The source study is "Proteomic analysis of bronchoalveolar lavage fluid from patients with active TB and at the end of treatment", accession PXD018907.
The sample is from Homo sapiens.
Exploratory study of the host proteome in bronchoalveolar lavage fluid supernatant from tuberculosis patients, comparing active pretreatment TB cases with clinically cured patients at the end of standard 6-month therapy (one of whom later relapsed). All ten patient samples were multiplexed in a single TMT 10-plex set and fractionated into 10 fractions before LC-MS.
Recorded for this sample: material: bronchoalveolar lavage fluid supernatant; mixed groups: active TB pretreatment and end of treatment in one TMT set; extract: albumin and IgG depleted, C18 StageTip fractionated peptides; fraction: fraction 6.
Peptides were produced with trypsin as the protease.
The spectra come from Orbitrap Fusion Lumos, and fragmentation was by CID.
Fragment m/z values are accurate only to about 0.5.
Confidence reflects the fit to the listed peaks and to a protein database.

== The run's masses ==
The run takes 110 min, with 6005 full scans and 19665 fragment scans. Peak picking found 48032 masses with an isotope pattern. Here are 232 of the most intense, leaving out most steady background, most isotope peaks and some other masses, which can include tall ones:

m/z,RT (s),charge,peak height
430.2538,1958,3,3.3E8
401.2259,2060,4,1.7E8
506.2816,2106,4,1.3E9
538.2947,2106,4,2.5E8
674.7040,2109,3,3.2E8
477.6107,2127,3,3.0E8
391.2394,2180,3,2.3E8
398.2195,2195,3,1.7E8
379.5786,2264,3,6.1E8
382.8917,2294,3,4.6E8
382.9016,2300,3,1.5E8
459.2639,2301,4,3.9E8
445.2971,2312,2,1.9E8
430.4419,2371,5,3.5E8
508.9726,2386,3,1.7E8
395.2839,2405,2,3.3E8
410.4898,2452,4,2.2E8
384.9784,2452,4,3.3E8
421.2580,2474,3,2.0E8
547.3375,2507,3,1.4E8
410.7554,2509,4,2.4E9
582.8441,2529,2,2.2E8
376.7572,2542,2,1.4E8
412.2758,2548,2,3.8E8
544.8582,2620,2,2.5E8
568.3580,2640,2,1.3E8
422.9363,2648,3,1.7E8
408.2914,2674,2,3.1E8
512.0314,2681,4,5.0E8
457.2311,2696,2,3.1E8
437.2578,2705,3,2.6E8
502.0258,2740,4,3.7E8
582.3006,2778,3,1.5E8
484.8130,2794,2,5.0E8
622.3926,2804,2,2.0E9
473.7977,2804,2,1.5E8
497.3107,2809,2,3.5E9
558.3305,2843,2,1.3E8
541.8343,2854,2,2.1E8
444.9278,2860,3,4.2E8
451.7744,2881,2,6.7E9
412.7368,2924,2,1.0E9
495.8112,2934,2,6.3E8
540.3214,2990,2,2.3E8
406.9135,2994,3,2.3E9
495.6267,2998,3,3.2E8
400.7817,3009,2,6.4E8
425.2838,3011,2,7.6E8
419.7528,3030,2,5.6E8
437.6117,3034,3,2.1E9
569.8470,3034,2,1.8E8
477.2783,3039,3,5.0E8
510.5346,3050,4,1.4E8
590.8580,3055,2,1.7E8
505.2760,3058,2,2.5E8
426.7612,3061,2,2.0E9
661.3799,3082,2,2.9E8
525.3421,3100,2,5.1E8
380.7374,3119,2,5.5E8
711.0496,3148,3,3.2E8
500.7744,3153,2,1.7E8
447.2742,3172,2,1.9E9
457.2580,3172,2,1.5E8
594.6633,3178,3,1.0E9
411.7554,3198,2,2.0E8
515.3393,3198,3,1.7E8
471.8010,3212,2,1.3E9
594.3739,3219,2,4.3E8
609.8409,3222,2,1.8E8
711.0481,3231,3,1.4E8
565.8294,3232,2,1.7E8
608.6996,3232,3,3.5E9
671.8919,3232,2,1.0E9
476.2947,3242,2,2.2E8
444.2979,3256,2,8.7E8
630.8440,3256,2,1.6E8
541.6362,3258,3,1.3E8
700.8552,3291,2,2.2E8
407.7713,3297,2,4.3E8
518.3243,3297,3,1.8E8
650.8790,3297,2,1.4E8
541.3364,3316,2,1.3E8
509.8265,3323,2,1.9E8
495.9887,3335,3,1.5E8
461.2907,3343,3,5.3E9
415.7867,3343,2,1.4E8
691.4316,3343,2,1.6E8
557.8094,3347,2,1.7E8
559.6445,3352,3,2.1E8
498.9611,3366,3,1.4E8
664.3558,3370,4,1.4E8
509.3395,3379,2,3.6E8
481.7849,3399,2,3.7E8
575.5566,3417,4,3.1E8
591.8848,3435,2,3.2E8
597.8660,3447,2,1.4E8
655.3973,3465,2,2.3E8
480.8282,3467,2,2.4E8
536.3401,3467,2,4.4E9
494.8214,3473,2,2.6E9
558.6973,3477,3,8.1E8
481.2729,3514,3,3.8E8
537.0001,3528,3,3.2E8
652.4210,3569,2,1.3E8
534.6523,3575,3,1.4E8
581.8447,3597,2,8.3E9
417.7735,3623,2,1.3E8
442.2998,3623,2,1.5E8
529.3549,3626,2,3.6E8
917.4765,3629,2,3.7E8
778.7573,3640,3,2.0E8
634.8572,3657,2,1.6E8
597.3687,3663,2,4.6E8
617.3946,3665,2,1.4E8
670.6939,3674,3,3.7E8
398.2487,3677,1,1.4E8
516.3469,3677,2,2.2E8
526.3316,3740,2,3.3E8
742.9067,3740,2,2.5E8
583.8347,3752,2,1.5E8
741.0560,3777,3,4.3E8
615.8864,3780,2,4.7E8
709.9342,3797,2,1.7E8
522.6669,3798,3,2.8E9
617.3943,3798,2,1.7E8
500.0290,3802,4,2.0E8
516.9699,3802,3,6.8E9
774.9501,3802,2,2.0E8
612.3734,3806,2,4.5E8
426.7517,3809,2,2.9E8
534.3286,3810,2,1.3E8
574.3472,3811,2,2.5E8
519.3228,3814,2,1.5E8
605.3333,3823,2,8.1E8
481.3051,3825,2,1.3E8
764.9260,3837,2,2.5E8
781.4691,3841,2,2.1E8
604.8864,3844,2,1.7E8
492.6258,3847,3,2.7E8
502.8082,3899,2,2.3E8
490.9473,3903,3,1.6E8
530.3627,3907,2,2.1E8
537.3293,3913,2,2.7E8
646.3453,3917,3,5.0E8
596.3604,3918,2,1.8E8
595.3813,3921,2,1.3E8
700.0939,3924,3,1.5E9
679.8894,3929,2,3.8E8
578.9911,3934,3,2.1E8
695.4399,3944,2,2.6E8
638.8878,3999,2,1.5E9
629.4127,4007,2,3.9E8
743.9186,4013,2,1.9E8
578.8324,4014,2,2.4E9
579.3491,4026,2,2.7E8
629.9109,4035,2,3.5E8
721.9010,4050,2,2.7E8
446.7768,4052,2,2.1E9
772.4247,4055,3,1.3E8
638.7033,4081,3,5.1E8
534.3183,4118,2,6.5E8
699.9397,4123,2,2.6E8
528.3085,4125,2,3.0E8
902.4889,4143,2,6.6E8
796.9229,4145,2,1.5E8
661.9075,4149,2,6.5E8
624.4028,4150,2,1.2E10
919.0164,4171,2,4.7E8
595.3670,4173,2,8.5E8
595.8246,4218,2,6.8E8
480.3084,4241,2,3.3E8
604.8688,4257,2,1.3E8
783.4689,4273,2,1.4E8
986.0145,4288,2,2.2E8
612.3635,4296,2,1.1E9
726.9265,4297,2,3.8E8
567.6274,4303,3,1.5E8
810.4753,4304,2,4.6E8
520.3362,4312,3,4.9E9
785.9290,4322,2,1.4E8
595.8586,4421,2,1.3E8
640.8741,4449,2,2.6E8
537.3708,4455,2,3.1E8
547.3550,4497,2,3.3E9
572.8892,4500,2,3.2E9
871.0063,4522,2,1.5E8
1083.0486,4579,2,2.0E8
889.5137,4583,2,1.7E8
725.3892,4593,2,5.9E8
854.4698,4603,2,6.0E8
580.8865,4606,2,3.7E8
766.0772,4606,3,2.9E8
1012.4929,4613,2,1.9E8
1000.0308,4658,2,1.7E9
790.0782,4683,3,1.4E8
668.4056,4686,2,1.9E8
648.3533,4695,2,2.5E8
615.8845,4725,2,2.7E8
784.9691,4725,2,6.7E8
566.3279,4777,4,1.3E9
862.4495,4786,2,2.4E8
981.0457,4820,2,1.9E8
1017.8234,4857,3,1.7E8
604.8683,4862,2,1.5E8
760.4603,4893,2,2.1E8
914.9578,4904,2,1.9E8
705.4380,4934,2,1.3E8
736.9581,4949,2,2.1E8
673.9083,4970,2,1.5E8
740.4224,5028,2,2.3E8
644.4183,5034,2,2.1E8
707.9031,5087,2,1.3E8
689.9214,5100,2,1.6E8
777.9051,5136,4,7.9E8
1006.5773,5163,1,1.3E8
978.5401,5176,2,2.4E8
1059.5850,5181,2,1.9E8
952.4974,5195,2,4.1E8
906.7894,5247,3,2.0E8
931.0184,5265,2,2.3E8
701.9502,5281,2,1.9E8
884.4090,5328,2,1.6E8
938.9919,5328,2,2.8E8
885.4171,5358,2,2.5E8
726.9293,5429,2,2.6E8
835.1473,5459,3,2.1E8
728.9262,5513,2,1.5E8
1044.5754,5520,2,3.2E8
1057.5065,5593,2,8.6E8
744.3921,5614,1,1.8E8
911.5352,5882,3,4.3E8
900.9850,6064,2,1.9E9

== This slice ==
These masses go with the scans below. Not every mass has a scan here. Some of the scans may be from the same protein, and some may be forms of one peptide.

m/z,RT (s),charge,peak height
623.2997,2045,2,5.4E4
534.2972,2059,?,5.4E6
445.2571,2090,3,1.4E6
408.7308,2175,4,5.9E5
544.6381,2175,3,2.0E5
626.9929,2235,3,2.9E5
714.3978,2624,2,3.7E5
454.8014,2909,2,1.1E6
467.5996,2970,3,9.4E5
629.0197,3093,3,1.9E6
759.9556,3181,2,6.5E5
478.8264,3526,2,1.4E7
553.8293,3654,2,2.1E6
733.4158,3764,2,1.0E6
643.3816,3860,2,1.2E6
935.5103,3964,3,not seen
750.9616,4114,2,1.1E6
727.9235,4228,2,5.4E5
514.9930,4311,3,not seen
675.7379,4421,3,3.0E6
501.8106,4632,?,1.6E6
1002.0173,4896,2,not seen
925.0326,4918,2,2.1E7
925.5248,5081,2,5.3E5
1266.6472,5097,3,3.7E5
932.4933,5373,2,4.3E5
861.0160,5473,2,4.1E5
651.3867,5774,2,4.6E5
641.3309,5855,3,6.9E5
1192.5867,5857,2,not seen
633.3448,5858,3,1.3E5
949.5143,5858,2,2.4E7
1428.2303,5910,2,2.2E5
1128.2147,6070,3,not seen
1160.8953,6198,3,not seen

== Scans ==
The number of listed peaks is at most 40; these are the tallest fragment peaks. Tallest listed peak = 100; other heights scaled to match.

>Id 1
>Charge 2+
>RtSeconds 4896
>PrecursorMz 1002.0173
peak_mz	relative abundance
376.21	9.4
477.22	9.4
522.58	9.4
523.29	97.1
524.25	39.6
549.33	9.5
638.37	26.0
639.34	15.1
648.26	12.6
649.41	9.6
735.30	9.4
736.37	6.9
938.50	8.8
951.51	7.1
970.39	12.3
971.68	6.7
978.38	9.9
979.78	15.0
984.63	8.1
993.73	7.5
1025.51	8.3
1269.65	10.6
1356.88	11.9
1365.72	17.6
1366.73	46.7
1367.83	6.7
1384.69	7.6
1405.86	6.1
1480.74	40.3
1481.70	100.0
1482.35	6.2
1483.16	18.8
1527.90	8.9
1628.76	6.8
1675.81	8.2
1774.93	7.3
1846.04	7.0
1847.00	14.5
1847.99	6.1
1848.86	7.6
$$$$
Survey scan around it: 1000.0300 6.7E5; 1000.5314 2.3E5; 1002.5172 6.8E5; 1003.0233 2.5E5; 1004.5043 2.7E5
What it could be:
1. (tmt)-VGYVSGWGQSDN(deam)FK(tmt), almost certain
From: Haptoglobin-related protein (HPR, P00739)
Interpreted peaks:
* 523.29 = y2+
* 1480.74 = b12+
* 524.25 = y2+ 13C
* 638.37 = y3+
* 1365.72 = b11+
* 648.26 = b4+
* 978.38 = b7+
* 549.33 = b3+
* 735.30 = b5+
* 376.21 = y1+
* 1025.51 = y7+
* 951.51 = y6-NH3+

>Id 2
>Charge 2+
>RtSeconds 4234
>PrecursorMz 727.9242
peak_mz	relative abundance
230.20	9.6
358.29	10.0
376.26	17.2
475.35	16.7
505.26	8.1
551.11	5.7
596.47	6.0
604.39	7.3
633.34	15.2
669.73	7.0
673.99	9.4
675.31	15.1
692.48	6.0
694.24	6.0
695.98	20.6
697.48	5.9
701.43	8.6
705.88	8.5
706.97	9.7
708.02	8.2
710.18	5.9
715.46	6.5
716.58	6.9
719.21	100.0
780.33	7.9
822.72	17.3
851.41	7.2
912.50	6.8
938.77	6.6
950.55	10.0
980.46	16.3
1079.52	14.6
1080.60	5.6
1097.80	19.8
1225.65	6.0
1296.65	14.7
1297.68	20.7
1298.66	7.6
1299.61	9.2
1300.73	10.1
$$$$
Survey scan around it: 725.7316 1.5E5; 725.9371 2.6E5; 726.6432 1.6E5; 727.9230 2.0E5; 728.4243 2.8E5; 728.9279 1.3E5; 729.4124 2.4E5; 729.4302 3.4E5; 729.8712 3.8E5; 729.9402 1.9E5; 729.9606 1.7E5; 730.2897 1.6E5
What it could be:
1. (tmt)-QFQFAEVK(tmt), almost certain
From: Leucine-rich repeat flightless-interacting protein 1 (LRRFIP1, Q32MZ4)
Interpreted peaks:
* 719.21 = p-H2O++
* 1097.80 = y7+
* 376.26 = y1+
* 475.35 = y2+
* 980.46 = b6+
* 633.34 = b3+
* 675.31 = y4+
* 1079.52 = b7+
* 358.29 = b1+ or y1-H2O+
* 950.55 = y6+
* 505.26 = b2+
* 780.33 = b4+
* 604.39 = y3+
* 851.41 = b5+

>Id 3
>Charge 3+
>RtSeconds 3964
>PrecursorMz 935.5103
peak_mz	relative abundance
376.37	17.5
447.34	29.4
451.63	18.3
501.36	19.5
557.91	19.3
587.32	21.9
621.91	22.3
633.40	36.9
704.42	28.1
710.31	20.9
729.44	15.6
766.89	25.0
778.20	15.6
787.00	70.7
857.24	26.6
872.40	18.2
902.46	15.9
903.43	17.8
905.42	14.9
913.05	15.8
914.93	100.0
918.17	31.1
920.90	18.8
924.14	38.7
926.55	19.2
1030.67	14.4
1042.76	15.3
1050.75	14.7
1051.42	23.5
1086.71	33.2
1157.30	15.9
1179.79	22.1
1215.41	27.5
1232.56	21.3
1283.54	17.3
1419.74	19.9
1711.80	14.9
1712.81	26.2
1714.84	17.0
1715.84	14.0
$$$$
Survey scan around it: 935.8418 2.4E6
What it could be:
1. (tmt)-K(tmt)DVTVLQNTDGNNNEAWAK(tmt), almost certain
From: Lactotransferrin (LTF, P02788)
Interpreted peaks:
* 787.00 = b10++
* 633.40 = y3+
* 1086.71 = b16++
* 447.34 = y2+
* 704.42 = y4+
* 1215.41 = b18++
* 621.91 = b7++
* 1179.79 = b17++
* 587.32 = b1+
* 1232.56 = y9+
* 501.36 = b5++
* 557.91 = b6++
* 872.40 = b12++
* 376.37 = y1+
* 902.46 = y14++ or b4+
* 778.20 = b10-H2O++
* 729.44 = b9++

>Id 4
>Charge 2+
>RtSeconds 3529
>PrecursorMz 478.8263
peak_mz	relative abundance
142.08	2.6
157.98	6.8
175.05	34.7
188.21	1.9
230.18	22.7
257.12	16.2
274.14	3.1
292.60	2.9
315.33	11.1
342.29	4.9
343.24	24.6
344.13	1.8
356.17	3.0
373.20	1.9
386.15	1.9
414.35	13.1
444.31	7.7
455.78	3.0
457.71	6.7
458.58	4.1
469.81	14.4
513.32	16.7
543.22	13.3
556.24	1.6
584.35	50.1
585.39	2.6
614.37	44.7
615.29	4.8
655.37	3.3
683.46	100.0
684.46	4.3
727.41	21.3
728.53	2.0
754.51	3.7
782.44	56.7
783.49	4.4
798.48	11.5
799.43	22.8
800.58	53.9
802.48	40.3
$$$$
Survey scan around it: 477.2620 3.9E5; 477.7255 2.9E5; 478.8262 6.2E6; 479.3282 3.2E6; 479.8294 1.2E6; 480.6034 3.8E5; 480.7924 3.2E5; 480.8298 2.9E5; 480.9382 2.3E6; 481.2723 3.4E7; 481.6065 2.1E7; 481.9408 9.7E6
What it could be:
1. (tmt)-LAVAVVR, almost certain
From: Lactotransferrin (LTF, P02788)
Interpreted peaks:
* 683.46 = b5+
* 782.44 = b6+
* 584.35 = b4+
* 614.37 = y6+
* 175.05 = y1+
* 343.24 = b1+
* 513.32 = b3+
* 257.12 = y2-NH3+
* 469.81 = p-H2O++
* 543.22 = y5+
* 414.35 = b2+
* 315.33 = a1+
* 444.31 = y4+
* 157.98 = y1-NH3+
* 615.29 = y6+ 13C
* 783.49 = b6+ 13C
* 684.46 = b5+ 13C
* 754.51 = a6+
* 655.37 = a5+
* 274.14 = y2+
* 356.17 = y3-NH3+
* 585.39 = b4+ 13C
* 373.20 = y3+

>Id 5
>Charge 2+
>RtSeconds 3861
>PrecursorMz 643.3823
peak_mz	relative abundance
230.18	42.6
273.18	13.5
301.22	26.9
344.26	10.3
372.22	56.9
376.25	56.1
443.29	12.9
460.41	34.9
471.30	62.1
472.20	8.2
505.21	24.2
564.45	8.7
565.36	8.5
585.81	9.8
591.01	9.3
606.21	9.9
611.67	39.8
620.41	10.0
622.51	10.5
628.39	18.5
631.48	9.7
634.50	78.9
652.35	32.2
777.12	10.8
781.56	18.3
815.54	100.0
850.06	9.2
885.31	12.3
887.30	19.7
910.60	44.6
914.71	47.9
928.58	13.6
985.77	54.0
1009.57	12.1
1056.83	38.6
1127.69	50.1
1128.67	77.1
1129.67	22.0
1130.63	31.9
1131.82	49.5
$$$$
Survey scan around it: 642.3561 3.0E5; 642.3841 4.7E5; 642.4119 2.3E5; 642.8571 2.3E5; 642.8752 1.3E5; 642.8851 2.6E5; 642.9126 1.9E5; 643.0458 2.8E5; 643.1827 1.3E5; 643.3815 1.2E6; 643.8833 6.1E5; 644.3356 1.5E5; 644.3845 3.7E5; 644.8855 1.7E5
What it could be:
1. (tmt)-AAVYFEK(tmt), almost certain
From: Stress-induced-phosphoprotein 1 (STIP1, P31948)
Interpreted peaks:
* 815.54 = y4+
* 471.30 = b3+
* 372.22 = b2+
* 376.25 = y1+
* 985.77 = y6+
* 914.71 = y5+
* 910.60 = b6+
* 652.35 = y3+
* 301.22 = b1+
* 505.21 = y2+
* 781.56 = b5+
* 273.18 = a1+
* 443.29 = a3+
* 344.26 = a2+
* 472.20 = b3+ 13C

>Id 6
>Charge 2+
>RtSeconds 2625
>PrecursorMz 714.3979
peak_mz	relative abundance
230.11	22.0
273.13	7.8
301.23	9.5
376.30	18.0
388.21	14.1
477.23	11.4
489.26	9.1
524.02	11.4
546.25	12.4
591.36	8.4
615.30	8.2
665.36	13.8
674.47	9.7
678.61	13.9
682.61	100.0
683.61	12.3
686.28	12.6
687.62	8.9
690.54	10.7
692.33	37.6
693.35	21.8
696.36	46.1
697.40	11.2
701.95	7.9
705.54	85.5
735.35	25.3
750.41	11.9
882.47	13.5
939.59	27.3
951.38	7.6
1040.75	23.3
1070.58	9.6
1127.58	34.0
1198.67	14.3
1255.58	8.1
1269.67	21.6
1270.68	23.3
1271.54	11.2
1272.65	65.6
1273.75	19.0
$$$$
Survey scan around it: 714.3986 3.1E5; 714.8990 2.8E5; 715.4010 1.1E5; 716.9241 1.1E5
What it could be:
1. (tmt)-ASTGFGSNTK(tmt), almost certain
From: Claudin-18 (CLDN18, P56856)
Interpreted peaks:
* 705.54 = p-H2O++
* 1127.58 = y9+
* 939.59 = y7+
* 735.35 = y5+
* 376.30 = y1+
* 388.21 = b2+
* 665.36 = a5+
* 882.47 = y6+
* 546.25 = b4+
* 750.41 = b6+
* 477.23 = y2+
* 301.23 = b1+
* 489.26 = b3+
* 591.36 = y3+
* 273.13 = a1+
* 951.38 = b8+

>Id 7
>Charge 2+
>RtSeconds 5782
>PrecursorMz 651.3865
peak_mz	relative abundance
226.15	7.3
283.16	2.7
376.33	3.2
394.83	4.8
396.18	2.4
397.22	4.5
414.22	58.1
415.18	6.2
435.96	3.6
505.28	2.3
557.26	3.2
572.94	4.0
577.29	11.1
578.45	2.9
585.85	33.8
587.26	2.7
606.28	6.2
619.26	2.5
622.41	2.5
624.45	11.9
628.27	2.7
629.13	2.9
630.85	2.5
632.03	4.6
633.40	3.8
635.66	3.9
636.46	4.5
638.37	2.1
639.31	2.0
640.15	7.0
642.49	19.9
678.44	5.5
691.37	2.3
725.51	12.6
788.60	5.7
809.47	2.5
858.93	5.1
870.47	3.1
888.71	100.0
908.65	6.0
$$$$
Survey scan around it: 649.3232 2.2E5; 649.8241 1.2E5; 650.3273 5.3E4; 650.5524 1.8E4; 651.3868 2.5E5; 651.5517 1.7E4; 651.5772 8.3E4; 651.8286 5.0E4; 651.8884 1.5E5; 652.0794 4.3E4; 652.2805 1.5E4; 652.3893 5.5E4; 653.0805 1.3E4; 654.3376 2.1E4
What it could be:
1. (tmt)-LAPITYPQGL, more likely than not
From: Ras-related C3 botulinum toxin substrate 2 (RAC2, P15153) (or a close relative), if the peptide is right
Interpreted peaks:
* 888.71 = b6+ or y8+
* 414.22 = y4+ or b2+
* 642.49 = p-H2O++
* 725.51 = b5+
* 624.45 = b4+
* 577.29 = y5+
* 678.44 = y6+
* 578.45 = y5+ 13C

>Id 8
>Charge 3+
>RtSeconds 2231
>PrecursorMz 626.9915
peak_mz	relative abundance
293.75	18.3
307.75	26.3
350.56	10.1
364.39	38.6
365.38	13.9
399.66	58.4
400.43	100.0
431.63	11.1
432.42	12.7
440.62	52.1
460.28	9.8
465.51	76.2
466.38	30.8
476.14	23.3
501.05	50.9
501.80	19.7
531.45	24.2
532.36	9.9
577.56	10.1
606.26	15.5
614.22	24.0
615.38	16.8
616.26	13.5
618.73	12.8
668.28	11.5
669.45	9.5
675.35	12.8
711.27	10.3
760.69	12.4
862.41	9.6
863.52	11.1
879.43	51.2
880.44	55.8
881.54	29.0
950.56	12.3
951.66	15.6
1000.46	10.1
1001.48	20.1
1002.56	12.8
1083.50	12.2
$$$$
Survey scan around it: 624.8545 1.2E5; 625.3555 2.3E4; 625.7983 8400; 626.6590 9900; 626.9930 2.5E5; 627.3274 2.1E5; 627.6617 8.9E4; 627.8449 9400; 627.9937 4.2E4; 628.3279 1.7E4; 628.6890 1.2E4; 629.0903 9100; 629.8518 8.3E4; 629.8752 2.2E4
What it could be:
1. (tmt)-SC(cam)HLAMAPNHAVVSR, almost certain
From: Lactotransferrin (LTF, P02788)
Interpreted peaks:
* 465.51 = b6++
* 399.66 = b5++
* 440.62 = y8++
* 879.43 = y8+
* 501.05 = b7++
* 364.39 = b4++
* 307.75 = b3++
* 531.45 = y5+
* 614.22 = b3+
* 476.14 = y9++
* 606.26 = b9++
* 950.56 = y9+
* 668.28 = y6+
* 1000.46 = b7+
* 532.36 = y5+ 13C
* 460.28 = y4+

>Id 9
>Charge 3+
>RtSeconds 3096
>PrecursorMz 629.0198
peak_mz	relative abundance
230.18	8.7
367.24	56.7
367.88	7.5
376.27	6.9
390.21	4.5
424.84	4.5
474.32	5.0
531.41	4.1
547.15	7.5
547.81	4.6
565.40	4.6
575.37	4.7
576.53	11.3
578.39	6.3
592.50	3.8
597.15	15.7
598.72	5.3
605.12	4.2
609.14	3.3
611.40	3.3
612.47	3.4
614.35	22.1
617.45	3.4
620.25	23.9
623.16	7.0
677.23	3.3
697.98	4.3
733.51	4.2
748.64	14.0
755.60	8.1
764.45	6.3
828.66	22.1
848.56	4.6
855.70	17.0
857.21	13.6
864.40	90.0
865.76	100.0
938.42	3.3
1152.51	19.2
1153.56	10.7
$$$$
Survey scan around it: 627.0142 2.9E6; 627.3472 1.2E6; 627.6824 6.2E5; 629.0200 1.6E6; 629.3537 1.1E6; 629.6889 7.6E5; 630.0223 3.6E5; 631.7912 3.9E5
What it could be:
1. (tmt)-C(cam)TEGFNVDK(tmt)K(tmt), almost certain
From: Vitronectin (VTN, P04004)
Interpreted peaks:
* 367.24 = y2++
* 620.25 = b3+
* 1152.51 = b8+
* 748.64 = y9++
* 576.53 = b8++
* 1153.56 = b8+ 13C
* 755.60 = b9++
* 623.16 = p-H2O+++
* 376.27 = y1+
* 848.56 = y3+
* 390.21 = b1+
* 424.84 = y3++
* 697.98 = y8++
* 733.51 = y2+
* 605.12 = y6++
* 531.41 = y5++
* 677.23 = b4+
* 938.42 = b6+

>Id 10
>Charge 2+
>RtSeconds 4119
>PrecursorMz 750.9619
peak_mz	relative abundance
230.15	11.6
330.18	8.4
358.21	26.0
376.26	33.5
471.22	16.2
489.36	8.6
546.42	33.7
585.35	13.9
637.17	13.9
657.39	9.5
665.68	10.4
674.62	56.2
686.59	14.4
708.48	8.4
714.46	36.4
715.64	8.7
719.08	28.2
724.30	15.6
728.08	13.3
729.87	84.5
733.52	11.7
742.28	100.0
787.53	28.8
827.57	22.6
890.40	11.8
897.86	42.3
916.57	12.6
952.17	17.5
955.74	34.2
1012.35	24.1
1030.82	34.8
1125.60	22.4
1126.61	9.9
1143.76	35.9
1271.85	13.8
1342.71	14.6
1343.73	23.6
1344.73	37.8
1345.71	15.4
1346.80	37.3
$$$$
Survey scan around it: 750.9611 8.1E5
What it could be:
1. (tmt)-QLNELQGLK(tmt), almost certain
From: Lactotransferrin (LTF, P02788)
Interpreted peaks:
* 742.28 = p-H2O++
* 674.62 = y4+
* 714.46 = b4+
* 1143.76 = y8+
* 1030.82 = y7+
* 955.74 = b6+
* 546.42 = y3+
* 376.26 = y1+
* 787.53 = y5+
* 358.21 = b1+
* 827.57 = b5+
* 1125.60 = b8+
* 471.22 = b2+
* 585.35 = b3+
* 916.57 = y6+
* 1126.61 = b8+ 13C
* 657.39 = y4-NH3+
* 715.64 = b4+ 13C
* 489.36 = y2+
* 330.18 = a1+

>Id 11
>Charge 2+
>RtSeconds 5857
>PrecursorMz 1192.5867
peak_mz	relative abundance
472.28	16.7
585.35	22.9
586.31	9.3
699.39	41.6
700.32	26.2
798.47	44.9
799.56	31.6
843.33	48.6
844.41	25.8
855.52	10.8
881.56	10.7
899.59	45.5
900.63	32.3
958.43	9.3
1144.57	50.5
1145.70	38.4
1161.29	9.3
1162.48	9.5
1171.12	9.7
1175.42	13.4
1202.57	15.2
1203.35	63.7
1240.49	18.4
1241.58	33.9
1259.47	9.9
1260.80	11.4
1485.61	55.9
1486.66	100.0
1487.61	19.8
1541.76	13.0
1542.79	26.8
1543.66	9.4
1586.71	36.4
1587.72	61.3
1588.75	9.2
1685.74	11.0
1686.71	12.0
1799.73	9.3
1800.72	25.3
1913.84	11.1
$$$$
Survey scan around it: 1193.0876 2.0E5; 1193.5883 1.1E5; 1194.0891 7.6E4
What it could be:
1. (tmt)-ELLNVTPEDWDFC(cam)C(cam)K(tmt), almost certain
From: 5'-nucleotidase domain-containing protein 1 (NT5DC1, Q5TFE4)
Interpreted peaks:
* 1485.61 = y9+
* 1144.57 = y6+
* 843.33 = y4+
* 899.59 = b6+
* 798.47 = b5+
* 699.39 = b4+
* 1145.70 = y6+ 13C
* 1586.71 = y10+
* 900.63 = b6+ 13C
* 844.41 = y4+ 13C
* 585.35 = b3+
* 1240.49 = b9+
* 472.28 = b2+
* 1541.76 = b11+
* 1686.71 = y11+ 13C
* 1685.74 = y11+
* 881.56 = b6-H2O+
* 1259.47 = y7+
* 1799.73 = y12+
* 958.43 = y5+
* 586.31 = b3+ 13C

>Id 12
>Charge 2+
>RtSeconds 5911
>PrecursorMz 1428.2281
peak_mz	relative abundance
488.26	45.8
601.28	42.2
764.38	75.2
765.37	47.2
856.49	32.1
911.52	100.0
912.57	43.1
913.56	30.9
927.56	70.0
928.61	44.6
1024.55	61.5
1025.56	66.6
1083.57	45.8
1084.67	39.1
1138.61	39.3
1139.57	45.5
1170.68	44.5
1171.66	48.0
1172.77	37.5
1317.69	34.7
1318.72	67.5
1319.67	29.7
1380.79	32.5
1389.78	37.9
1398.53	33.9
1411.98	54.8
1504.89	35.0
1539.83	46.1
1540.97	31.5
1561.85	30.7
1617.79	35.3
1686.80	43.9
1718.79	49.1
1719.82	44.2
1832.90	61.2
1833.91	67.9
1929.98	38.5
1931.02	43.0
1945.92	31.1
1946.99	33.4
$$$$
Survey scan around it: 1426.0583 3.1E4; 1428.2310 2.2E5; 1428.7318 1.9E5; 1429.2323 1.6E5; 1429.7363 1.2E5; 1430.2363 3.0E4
What it could be:
1. (tmt)-EEIYFLNTNNAFSGVATYTDK(tmt), almost certain
From: Cartilage acidic protein 1 (CRTAC1, Q9NQ79)
Interpreted peaks:
* 911.52 = b5+
* 764.38 = b4+
* 927.56 = y6+
* 1024.55 = b6+
* 765.37 = b4+ 13C
* 488.26 = b2+
* 1083.57 = y8+
* 928.61 = y6+ 13C
* 1170.68 = y9+
* 912.57 = b5+ 13C
* 601.28 = b3+
* 1138.61 = b7+
* 1084.67 = y8+ 13C
* 1317.69 = y10+
* 856.49 = y5+

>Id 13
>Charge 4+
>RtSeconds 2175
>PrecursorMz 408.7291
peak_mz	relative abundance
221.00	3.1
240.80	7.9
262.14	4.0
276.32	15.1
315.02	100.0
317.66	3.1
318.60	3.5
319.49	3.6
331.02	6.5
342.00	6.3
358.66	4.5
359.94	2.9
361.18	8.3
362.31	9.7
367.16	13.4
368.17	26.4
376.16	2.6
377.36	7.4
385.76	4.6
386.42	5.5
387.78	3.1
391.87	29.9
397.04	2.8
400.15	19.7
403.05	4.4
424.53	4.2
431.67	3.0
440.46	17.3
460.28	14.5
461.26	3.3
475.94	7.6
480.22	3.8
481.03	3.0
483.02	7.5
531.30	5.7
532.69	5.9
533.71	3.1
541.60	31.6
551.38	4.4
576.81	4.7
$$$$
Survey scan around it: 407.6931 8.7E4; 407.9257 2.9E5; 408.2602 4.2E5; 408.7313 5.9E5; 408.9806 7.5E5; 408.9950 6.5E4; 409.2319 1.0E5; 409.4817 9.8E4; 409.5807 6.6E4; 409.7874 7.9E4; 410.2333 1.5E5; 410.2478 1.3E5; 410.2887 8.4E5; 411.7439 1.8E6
Relative to scan 8, this peptide measures about 247.07 Da lighter. Shared peaks include scan 8's y4+, y5+ and y8++. Moved by the same mass, divided by the ion's charge: scan 8's b3+ to 367.16 (b1+ here), b5++ to 276.32 (b3++ here).
What it could be:
1. (tmt)-HLAMAPNHAVVSR, almost certain
From: Lactotransferrin (LTF, P02788)
Interpreted peaks:
* 541.60 = y10++
* 391.87 = y7++ or b9+++
* 368.17 = b8+++ or b5-H2O++
* 440.46 = y8++
* 276.32 = b3++
* 460.28 = y4+
* 367.16 = b1+
* 361.18 = y3+
* 531.30 = y5+
* 576.81 = y11++
* 262.14 = y2+
* 480.22 = b2+
* 461.26 = y4+ 13C

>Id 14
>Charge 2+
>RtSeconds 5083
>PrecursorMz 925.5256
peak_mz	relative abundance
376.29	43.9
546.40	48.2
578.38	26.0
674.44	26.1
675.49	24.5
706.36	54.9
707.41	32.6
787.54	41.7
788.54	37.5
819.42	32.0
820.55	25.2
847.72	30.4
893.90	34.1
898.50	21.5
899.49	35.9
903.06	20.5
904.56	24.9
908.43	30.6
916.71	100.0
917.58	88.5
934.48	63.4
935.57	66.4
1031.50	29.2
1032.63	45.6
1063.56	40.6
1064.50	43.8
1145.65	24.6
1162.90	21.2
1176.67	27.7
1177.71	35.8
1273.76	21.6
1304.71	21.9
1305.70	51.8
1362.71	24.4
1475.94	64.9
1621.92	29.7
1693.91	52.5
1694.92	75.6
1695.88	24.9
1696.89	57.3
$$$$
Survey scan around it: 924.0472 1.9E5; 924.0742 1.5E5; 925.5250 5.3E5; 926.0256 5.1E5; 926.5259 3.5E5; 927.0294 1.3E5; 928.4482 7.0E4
Against scan 10, this peptide measures about 349.13 Da heavier. Shared peaks include scan 10's y1+, y3+, y4+ and y5+. Moved by the same mass: that scan's b3+ to 934.48 (b7+ here), b4+ to 1063.56 (b8+ here), b5+ to 1176.67 (b9+ here), b6+ to 1304.71 (b10+ here).
What it could be:
1. (tmt)-GGSFQLN(deam)ELQGLK(tmt), almost certain
From: Lactotransferrin (LTF, P02788)
Interpreted peaks:
* 934.48 = b7+
* 706.36 = b5+
* 546.40 = y3+
* 376.29 = y1+
* 787.54 = y5+
* 1063.56 = b8+
* 707.41 = b5+ 13C
* 819.42 = b6+
* 1031.50 = y7+
* 1176.67 = b9+
* 674.44 = y4+
* 578.38 = b4+
* 1304.71 = b10+
* 898.50 = y6-H2O+

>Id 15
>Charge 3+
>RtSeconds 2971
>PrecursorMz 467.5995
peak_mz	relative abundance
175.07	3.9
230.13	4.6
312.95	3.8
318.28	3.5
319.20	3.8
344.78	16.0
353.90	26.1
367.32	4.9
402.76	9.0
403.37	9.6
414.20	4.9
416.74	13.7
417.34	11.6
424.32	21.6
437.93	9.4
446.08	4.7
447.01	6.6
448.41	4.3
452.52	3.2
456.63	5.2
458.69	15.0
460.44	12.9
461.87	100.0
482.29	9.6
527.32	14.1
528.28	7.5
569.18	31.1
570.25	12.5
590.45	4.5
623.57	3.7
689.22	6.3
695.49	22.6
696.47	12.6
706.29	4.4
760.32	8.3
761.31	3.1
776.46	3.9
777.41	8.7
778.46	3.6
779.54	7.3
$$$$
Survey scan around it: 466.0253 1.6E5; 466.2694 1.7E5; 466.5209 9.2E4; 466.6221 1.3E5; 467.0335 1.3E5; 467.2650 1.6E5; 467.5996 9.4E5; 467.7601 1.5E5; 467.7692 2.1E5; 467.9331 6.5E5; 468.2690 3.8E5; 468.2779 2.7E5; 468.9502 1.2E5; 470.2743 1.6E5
What it could be:
1. (tmt)-LALPAHSYSGR, almost certain
From: Vitronectin (VTN, P04004)
Interpreted peaks:
* 461.87 = p-H2O+++
* 569.18 = y5+
* 353.90 = y6++
* 695.49 = b5+
* 344.78 = y6-H2O++
* 527.32 = b3+
* 416.74 = b6++
* 460.44 = b7++
* 696.47 = b5+ 13C
* 570.25 = y5+ 13C
* 482.29 = y4+
* 437.93 = y8++
* 777.41 = y7+
* 760.32 = y7-NH3+
* 414.20 = b2+
* 706.29 = y6+
* 175.07 = y1+
* 319.20 = y3+
* 778.46 = y7+ 13C
* 761.31 = y7-NH3+ 13C

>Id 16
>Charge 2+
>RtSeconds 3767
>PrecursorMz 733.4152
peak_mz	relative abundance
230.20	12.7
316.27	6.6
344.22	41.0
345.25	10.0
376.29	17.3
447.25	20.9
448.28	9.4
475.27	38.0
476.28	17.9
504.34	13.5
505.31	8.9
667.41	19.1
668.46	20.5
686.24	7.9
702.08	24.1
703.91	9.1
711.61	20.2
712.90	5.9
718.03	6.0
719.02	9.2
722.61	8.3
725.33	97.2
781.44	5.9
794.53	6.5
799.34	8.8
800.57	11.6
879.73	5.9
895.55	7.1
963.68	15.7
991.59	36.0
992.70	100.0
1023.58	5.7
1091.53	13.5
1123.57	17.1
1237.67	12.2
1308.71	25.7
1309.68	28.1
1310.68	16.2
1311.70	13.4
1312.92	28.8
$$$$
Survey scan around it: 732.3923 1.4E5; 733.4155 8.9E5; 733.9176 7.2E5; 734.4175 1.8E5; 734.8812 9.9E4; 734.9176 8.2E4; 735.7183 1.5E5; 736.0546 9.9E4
What it could be:
1. (tmt)-NMPNLYQK(tmt), almost certain
From: Stress-induced-phosphoprotein 1 (STIP1, P31948)
Interpreted peaks:
* 725.33 = p-NH3++
* 344.22 = b1+
* 475.27 = b2+
* 991.59 = y6+
* 447.25 = a2+
* 667.41 = y3+
* 376.29 = y1+
* 504.34 = y2+
* 799.34 = b5+
* 686.24 = b4+
* 316.27 = a1+
* 781.44 = b5-H2O+

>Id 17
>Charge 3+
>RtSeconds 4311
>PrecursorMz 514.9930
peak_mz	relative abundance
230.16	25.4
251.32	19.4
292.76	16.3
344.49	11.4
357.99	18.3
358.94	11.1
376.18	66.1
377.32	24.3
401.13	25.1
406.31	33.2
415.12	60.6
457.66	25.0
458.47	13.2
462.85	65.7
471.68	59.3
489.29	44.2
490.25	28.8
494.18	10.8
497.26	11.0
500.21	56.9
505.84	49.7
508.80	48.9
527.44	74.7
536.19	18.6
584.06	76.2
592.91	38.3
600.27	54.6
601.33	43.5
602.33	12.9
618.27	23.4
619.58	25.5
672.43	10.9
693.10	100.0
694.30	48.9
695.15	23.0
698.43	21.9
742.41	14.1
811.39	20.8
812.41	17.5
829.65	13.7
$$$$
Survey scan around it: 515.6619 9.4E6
What it could be: unidentified

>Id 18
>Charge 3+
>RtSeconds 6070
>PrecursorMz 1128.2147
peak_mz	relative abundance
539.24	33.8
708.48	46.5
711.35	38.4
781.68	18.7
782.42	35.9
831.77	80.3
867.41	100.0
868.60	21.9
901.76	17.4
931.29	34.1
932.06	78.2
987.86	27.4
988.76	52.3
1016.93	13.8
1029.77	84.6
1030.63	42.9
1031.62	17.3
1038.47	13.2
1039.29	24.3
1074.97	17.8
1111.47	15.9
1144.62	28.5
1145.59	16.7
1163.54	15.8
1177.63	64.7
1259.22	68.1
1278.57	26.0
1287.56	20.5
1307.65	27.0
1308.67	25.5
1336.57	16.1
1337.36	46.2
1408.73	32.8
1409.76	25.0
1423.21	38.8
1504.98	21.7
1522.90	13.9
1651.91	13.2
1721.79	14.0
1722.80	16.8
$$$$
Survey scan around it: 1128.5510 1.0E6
What it could be:
1. (tmt)-TMVGFGPEDDHFVAELTYNYGVGDYK(tmt), almost certain
From: Glyoxalase domain-containing protein 4 (GLOD4, Q9HC38)
Interpreted peaks:
* 867.41 = y6+
* 1029.77 = b17-H2O++
* 831.77 = b13++
* 708.48 = b11++
* 711.35 = y4+
* 931.29 = b15++
* 539.24 = y2+
* 1408.73 = y10+
* 1144.62 = y8+
* 987.86 = b16++
* 1307.65 = y9+
* 1278.57 = b10+
* 1308.67 = y9+ 13C
* 1409.76 = y10+ 13C
* 868.60 = y6+ 13C
* 1287.56 = b21++
* 1722.80 = y13+ 13C
* 1336.57 = b22++
* 1111.47 = b18-H2O++ or b18-NH3++
* 1163.54 = b9+
* 1721.79 = y13+
* 1038.47 = b17++

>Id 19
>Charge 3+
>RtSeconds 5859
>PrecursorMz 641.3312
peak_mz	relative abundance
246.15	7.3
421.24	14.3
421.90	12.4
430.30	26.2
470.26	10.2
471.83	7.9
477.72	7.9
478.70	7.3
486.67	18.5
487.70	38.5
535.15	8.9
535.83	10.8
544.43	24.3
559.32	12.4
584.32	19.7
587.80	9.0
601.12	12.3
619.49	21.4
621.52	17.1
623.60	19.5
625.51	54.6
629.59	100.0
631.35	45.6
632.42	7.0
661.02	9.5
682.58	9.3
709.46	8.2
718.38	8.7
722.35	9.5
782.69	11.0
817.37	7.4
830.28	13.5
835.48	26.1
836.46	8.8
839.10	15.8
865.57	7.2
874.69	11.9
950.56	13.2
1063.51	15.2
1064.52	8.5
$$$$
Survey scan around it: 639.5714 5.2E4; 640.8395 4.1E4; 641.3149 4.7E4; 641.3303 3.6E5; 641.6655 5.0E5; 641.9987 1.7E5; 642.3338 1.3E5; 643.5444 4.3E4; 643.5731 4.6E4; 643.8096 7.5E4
What it could be: unknown

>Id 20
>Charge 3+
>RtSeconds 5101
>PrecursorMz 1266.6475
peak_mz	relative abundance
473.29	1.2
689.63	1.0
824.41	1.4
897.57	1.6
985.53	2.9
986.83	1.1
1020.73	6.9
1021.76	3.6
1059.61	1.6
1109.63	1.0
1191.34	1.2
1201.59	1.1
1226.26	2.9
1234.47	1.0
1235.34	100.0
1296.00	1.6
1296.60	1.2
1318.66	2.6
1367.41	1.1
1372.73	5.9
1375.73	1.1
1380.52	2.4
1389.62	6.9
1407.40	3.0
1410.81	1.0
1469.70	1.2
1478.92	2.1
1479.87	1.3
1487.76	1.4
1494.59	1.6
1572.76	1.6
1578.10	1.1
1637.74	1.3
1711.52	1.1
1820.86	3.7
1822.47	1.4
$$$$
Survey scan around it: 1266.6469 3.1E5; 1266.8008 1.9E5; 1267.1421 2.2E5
What it could be: no confident match

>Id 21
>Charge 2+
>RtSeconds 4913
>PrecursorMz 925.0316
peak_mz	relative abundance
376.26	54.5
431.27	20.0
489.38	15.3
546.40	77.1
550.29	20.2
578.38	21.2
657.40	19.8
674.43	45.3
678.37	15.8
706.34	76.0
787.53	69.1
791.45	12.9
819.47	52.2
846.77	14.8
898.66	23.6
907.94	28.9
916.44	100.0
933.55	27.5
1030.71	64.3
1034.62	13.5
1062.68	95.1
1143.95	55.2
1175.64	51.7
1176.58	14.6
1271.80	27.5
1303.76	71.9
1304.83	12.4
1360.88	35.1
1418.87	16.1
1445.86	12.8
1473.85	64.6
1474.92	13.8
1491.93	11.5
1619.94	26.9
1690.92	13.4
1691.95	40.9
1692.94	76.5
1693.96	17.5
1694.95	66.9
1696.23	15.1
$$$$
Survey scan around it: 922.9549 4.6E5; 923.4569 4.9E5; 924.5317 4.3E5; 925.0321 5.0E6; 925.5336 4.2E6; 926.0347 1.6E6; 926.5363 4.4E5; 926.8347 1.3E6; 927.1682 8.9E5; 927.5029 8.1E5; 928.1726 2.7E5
Relative to scan 14, this peptide measures about 0.99 Da lighter. Shared peaks include that scan's b4+, b5+, b6+, y1+, y3+, y4+ and y5+.
What it could be:
1. (tmt)-GGSFQLNELQGLK(tmt), almost certain
From: Lactotransferrin (LTF, P02788)
Interpreted peaks:
* 1062.68 = b8+
* 546.40 = y3+
* 706.34 = b5+
* 1303.76 = b10+
* 787.53 = y5+
* 1473.85 = b12+
* 1030.71 = y7+
* 1143.95 = y8+
* 376.26 = y1+
* 819.47 = b6+
* 1175.64 = b9+
* 674.43 = y4+
* 1360.88 = b11+
* 933.55 = b7+
* 1271.80 = y9+
* 898.66 = y6-H2O+
* 578.38 = b4+
* 550.29 = a4+
* 431.27 = b3+
* 657.40 = y4-NH3+
* 1418.87 = y10+
* 678.37 = a5+
* 489.38 = y2+
* 1176.58 = b9+ 13C
* 1474.92 = b12+ 13C
* 1034.62 = a8+
* 791.45 = a6+
* 1445.86 = a12+
* 1304.83 = b10+ 13C

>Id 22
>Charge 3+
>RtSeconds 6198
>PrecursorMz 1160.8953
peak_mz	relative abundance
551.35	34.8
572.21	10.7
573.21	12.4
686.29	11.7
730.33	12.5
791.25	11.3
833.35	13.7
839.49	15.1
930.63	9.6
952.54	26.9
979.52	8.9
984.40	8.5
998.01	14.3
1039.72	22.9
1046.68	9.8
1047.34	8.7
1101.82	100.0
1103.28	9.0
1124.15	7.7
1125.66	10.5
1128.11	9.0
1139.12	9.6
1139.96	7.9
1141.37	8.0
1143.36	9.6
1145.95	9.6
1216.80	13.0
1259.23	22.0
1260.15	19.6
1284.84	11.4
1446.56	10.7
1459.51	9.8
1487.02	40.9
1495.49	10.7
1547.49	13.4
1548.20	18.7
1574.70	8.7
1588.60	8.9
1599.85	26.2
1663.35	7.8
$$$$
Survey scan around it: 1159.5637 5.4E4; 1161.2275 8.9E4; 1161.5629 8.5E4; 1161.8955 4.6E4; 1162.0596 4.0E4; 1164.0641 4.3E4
What it could be:
1. (tmt)-GVSVGPILSSSASDIFC(cam)DNEN(deam)GPNFLFHNR, highly likely
From: Cartilage acidic protein 1 (CRTAC1, Q9NQ79)
Interpreted peaks:
* 1101.82 = y9+
* 1487.02 = b14+
* 551.35 = y9++
* 952.54 = b8+
* 1599.85 = b15+
* 1039.72 = b9+
* 1548.20 = y28++
* 839.49 = b7+
* 998.01 = y16++
* 833.35 = y6+
* 1216.80 = y10+
* 730.33 = y12++
* 573.21 = y4+
* 686.29 = y5+
* 1284.84 = b12+
* 572.21 = b4+
* 1125.66 = y19-H2O++
* 1459.51 = y12+
* 1574.70 = y13+
* 1124.15 = b20-H2O++

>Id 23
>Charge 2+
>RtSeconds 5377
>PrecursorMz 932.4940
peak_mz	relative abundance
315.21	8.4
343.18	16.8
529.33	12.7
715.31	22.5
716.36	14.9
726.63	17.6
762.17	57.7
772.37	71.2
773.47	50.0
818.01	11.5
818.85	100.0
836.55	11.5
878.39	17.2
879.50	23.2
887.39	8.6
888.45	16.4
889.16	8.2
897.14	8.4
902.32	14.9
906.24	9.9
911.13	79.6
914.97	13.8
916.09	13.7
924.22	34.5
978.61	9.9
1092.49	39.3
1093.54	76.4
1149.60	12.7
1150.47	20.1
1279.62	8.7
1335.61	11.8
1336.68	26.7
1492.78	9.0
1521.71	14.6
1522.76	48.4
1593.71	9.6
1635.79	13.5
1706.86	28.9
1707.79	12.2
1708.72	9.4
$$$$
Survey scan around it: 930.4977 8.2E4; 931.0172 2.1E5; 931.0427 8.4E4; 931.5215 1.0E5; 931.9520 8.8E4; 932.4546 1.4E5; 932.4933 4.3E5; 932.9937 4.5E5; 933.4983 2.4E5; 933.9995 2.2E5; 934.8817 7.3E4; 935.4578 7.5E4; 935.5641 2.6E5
What it could be:
1. (tmt)-LWGEYVDATNLTPR, highly likely
From: Beta-hexosaminidase subunit beta (HEXB, P07686)
Interpreted peaks:
* 772.37 = y7+
* 1092.49 = b7+
* 715.31 = b4+
* 878.39 = b5+
* 343.18 = b1+
* 1521.71 = y13+
* 529.33 = b2+
* 1149.60 = y10+
* 1335.61 = y12+
* 887.39 = y8+
* 315.21 = a1+

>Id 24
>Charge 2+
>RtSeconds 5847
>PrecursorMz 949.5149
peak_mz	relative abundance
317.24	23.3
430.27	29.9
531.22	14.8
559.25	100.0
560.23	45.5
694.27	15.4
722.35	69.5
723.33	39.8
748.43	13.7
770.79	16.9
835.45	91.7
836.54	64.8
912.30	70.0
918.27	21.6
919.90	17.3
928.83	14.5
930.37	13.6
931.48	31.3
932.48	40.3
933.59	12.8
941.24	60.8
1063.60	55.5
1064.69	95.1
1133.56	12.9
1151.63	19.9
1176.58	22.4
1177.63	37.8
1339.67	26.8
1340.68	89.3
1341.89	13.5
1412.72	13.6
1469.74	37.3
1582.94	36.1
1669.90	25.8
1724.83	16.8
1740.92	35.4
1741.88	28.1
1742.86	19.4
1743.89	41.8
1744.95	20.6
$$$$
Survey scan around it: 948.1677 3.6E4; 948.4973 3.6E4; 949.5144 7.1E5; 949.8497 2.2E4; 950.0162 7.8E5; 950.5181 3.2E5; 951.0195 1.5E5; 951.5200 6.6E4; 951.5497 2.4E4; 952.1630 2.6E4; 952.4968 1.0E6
What it could be:
1. (tmt)-SLEYLDLSFNQIAR, almost certain
From: Lumican (LUM, P51884)
Interpreted peaks:
* 559.25 = b3+
* 835.45 = y7+ or b5+
* 722.35 = b4+
* 1063.60 = y9+ or b7+
* 560.23 = b3+ 13C
* 932.48 = b6-H2O+
* 723.33 = b4+ 13C
* 931.48 = y8-NH3+
* 430.27 = b2+
* 1339.67 = y11+
* 317.24 = b1+
* 1176.58 = y10+
* 694.27 = a4+
* 531.22 = a3+
* 748.43 = y6+
* 1133.56 = b8-NH3+
* 933.59 = b6-H2O+ 13C

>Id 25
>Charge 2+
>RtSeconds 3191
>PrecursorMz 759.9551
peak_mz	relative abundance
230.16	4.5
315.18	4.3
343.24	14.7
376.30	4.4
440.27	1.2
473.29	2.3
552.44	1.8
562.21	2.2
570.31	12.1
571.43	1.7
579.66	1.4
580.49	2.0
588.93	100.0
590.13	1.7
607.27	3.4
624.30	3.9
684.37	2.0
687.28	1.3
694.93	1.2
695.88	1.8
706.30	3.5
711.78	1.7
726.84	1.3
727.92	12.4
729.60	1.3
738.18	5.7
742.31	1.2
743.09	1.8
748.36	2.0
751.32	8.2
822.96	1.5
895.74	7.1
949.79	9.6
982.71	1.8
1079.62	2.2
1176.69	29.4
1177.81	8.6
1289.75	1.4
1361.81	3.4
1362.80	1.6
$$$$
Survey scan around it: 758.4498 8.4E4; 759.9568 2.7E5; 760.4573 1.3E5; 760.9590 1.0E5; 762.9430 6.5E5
What it could be:
1. (tmt)-LPPSPNNPPK(tmt), almost certain
From: Mucin-7 (MUC7, Q8TAX7)
Interpreted peaks:
* 588.93 = y9++
* 1176.69 = y9+
* 343.24 = b1+
* 570.31 = y3+
* 1177.81 = y9+ 13C
* 376.30 = y1+
* 315.18 = a1+
* 624.30 = b4+
* 607.27 = b4-NH3+
* 473.29 = y2+
* 1079.62 = y8+
* 571.43 = y3+ 13C
* 440.27 = b2+

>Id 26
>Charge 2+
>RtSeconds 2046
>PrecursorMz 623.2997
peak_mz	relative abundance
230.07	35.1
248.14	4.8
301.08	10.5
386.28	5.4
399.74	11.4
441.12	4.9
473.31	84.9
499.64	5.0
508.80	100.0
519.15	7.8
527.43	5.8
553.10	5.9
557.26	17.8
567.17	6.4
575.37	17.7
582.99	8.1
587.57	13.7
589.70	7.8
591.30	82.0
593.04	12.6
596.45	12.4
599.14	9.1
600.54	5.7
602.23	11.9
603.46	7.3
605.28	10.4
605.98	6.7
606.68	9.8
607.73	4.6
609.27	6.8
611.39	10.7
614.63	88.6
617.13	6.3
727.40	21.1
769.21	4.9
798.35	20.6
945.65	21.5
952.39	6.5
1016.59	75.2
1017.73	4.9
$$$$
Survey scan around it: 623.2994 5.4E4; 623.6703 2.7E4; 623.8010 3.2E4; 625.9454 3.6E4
What it could be:
1. (tmt)-SC(cam)HLAM(ox)APN, almost certain
From: Lactotransferrin (LTF, P02788)
Interpreted peaks:
* 508.80 = b7++
* 614.63 = p-H2O++
* 473.31 = b6++
* 1016.59 = b7+
* 230.07 = y2+
* 945.65 = b6+
* 727.40 = b4+
* 798.35 = b5+
* 557.26 = b8++
* 596.45 = b3-H2O+
* 399.74 = b5++
* 301.08 = y3+
* 519.15 = y5+
* 769.21 = y7+
* 1017.73 = b7+ 13C

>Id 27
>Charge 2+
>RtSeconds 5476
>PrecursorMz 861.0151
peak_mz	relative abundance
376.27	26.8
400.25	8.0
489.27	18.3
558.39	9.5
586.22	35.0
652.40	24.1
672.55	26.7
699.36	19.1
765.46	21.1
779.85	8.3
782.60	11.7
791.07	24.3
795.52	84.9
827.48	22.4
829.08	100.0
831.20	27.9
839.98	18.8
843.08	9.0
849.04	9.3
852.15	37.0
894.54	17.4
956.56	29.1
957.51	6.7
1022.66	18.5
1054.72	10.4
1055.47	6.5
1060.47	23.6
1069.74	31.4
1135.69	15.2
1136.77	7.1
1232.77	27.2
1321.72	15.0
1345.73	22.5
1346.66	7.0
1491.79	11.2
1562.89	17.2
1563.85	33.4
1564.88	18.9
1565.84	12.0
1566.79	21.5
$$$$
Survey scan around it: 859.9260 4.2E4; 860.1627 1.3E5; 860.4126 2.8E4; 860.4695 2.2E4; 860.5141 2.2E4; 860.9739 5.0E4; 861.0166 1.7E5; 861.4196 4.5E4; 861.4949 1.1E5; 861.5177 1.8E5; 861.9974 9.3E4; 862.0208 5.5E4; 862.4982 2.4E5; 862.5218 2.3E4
What it could be:
1. (tmt)-GLGELQELYLK(tmt), almost certain
From: Platelet glycoprotein Ib alpha chain (GP1BA, P07359)
Interpreted peaks:
* 852.15 = p-H2O++
* 586.22 = b4+
* 1069.74 = b8+
* 956.56 = b7+
* 1232.77 = b9+
* 376.27 = y1+
* 652.40 = y3+
* 1345.73 = b10+
* 827.48 = b6+
* 765.46 = y4+
* 699.36 = b5+
* 1022.66 = y6+
* 489.27 = y2+
* 894.54 = y5+
* 1135.69 = y7+
* 1321.72 = y9+
* 558.39 = a4+
* 400.25 = b2+
* 1136.77 = y7+ 13C
* 1346.66 = b10+ 13C
* 957.51 = b7+ 13C

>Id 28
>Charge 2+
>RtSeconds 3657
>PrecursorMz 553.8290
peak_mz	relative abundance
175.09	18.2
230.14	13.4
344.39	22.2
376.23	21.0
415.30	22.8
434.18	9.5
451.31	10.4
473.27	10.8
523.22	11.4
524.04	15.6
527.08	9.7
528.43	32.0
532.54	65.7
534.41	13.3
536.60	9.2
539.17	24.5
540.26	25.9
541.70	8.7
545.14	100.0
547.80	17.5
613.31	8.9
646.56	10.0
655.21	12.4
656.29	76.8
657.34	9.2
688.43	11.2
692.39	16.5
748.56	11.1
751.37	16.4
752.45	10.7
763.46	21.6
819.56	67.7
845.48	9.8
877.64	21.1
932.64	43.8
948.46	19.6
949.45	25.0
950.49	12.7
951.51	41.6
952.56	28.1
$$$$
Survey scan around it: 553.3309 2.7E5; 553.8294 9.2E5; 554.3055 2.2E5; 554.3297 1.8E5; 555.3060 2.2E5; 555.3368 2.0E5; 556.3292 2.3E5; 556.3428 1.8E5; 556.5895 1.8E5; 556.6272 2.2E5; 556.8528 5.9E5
What it could be:
1. (tmt)-NALQYLR, almost certain
From: Lumican (LUM, P51884)
Interpreted peaks:
* 545.14 = p-H2O++
* 656.29 = b4+
* 819.56 = b5+
* 932.64 = b6+
* 528.43 = b3+
* 415.30 = b2+
* 344.39 = b1+
* 763.46 = y6+
* 175.09 = y1+
* 692.39 = y5+
* 451.31 = y3+
* 657.34 = b4+ 13C

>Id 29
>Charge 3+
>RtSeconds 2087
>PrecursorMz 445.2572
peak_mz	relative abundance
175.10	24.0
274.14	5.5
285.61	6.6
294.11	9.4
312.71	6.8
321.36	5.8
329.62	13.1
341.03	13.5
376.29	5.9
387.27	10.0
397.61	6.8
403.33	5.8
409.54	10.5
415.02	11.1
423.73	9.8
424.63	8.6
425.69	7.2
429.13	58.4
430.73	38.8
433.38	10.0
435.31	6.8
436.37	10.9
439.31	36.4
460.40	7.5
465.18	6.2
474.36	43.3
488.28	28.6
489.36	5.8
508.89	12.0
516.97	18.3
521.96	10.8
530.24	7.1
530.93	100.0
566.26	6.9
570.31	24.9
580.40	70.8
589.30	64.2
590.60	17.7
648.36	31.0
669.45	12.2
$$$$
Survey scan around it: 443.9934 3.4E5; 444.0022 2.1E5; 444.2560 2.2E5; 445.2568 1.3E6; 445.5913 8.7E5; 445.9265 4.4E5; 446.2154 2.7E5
What it could be:
1. (tmt)-RSNVC(cam)TLVR, almost certain
From: Neutrophil elastase (ELANE, P08246)
Interpreted peaks:
* 530.93 = b7++
* 580.40 = b8++
* 474.36 = b6++
* 439.31 = p-H2O+++
* 648.36 = y5+
* 488.28 = y4+
* 570.31 = b3-NH3+
* 175.10 = y1+
* 521.96 = b7-H2O++
* 387.27 = y3+
* 423.73 = b5++
* 294.11 = b3++
* 489.36 = y4+ 13C
* 274.14 = y2+

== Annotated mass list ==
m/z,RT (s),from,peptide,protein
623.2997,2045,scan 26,(tmt)-SC(cam)HLAM(ox)APN,LTF
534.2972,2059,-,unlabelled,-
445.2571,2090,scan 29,(tmt)-RSNVC(cam)TLVR,ELANE
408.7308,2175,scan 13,(tmt)-HLAMAPNHAVVSR,LTF
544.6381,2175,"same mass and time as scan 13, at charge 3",(tmt)-HLAMAPNHAVVSR,LTF
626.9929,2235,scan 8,(tmt)-SC(cam)HLAMAPNHAVVSR,LTF
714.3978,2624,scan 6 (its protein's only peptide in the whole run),(tmt)-ASTGFGSNTK(tmt),CLDN18 (rests on one peptide)
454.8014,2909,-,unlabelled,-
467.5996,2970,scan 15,(tmt)-LALPAHSYSGR,VTN
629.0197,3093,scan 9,(tmt)-C(cam)TEGFNVDK(tmt)K(tmt),VTN
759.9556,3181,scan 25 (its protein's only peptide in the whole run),(tmt)-LPPSPNNPPK(tmt),MUC7 (rests on one peptide)
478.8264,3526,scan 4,(tmt)-LAVAVVR,LTF
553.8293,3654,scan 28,(tmt)-NALQYLR,LUM
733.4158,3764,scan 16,(tmt)-NMPNLYQK(tmt),STIP1
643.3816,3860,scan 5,(tmt)-AAVYFEK(tmt),STIP1
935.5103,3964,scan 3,(tmt)-K(tmt)DVTVLQNTDGNNNEAWAK(tmt),LTF
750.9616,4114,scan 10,(tmt)-QLNELQGLK(tmt),LTF
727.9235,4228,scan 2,(tmt)-QFQFAEVK(tmt),LRRFIP1
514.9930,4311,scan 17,unlabelled,-
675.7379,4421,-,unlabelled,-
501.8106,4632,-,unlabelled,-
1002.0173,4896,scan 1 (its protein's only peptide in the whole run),(tmt)-VGYVSGWGQSDN(deam)FK(tmt),HPR (rests on one peptide)
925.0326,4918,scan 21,(tmt)-GGSFQLNELQGLK(tmt),LTF
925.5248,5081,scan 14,(tmt)-GGSFQLN(deam)ELQGLK(tmt),LTF
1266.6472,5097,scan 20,unlabelled,-
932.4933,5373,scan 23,(tmt)-LWGEYVDATNLTPR,HEXB
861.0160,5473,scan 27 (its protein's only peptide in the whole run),(tmt)-GLGELQELYLK(tmt),GP1BA (rests on one peptide)
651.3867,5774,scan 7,(tmt)-LAPITYPQGL (uncertain),"RAC2 (or a close relative), if the peptide is right"
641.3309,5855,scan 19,unlabelled,-
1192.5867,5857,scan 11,(tmt)-ELLNVTPEDWDFC(cam)C(cam)K(tmt),NT5DC1
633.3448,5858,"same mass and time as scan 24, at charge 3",(tmt)-SLEYLDLSFNQIAR,LUM
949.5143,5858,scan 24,(tmt)-SLEYLDLSFNQIAR,LUM
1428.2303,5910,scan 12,(tmt)-EEIYFLNTNNAFSGVATYTDK(tmt),CRTAC1
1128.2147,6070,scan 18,(tmt)-TMVGFGPEDDHFVAELTYNYGVGDYK(tmt),GLOD4
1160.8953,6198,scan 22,(tmt)-GVSVGPILSSSASDIFC(cam)DNEN(deam)GPNFLFHNR,CRTAC1

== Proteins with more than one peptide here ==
- Scans 3, 4, 8, 10, 13, 14, 21 and 26: 7 peptides of Lactotransferrin (LTF, P02788). These scans cover residues 120-132, 455-461, 565-583 and 607-621 of its 710 residues.
- Scans 5 and 16: 2 peptides of Stress-induced-phosphoprotein 1 (STIP1, P31948). These scans cover residues 129-136 and 266-272 of its 543 residues.
- Scans 9 and 15: 2 peptides of Vitronectin (VTN, P04004). These scans cover residues 28-37 and 258-268 of its 478 residues.
- Scans 12 and 22: 2 peptides of Cartilage acidic protein 1 (CRTAC1, Q9NQ79). These scans cover residues 128-148 and 242-271 of its 661 residues.
- Scans 24 and 28: 2 peptides of Lumican (LUM, P51884). These scans cover residues 185-198 and 229-235 of its 338 residues.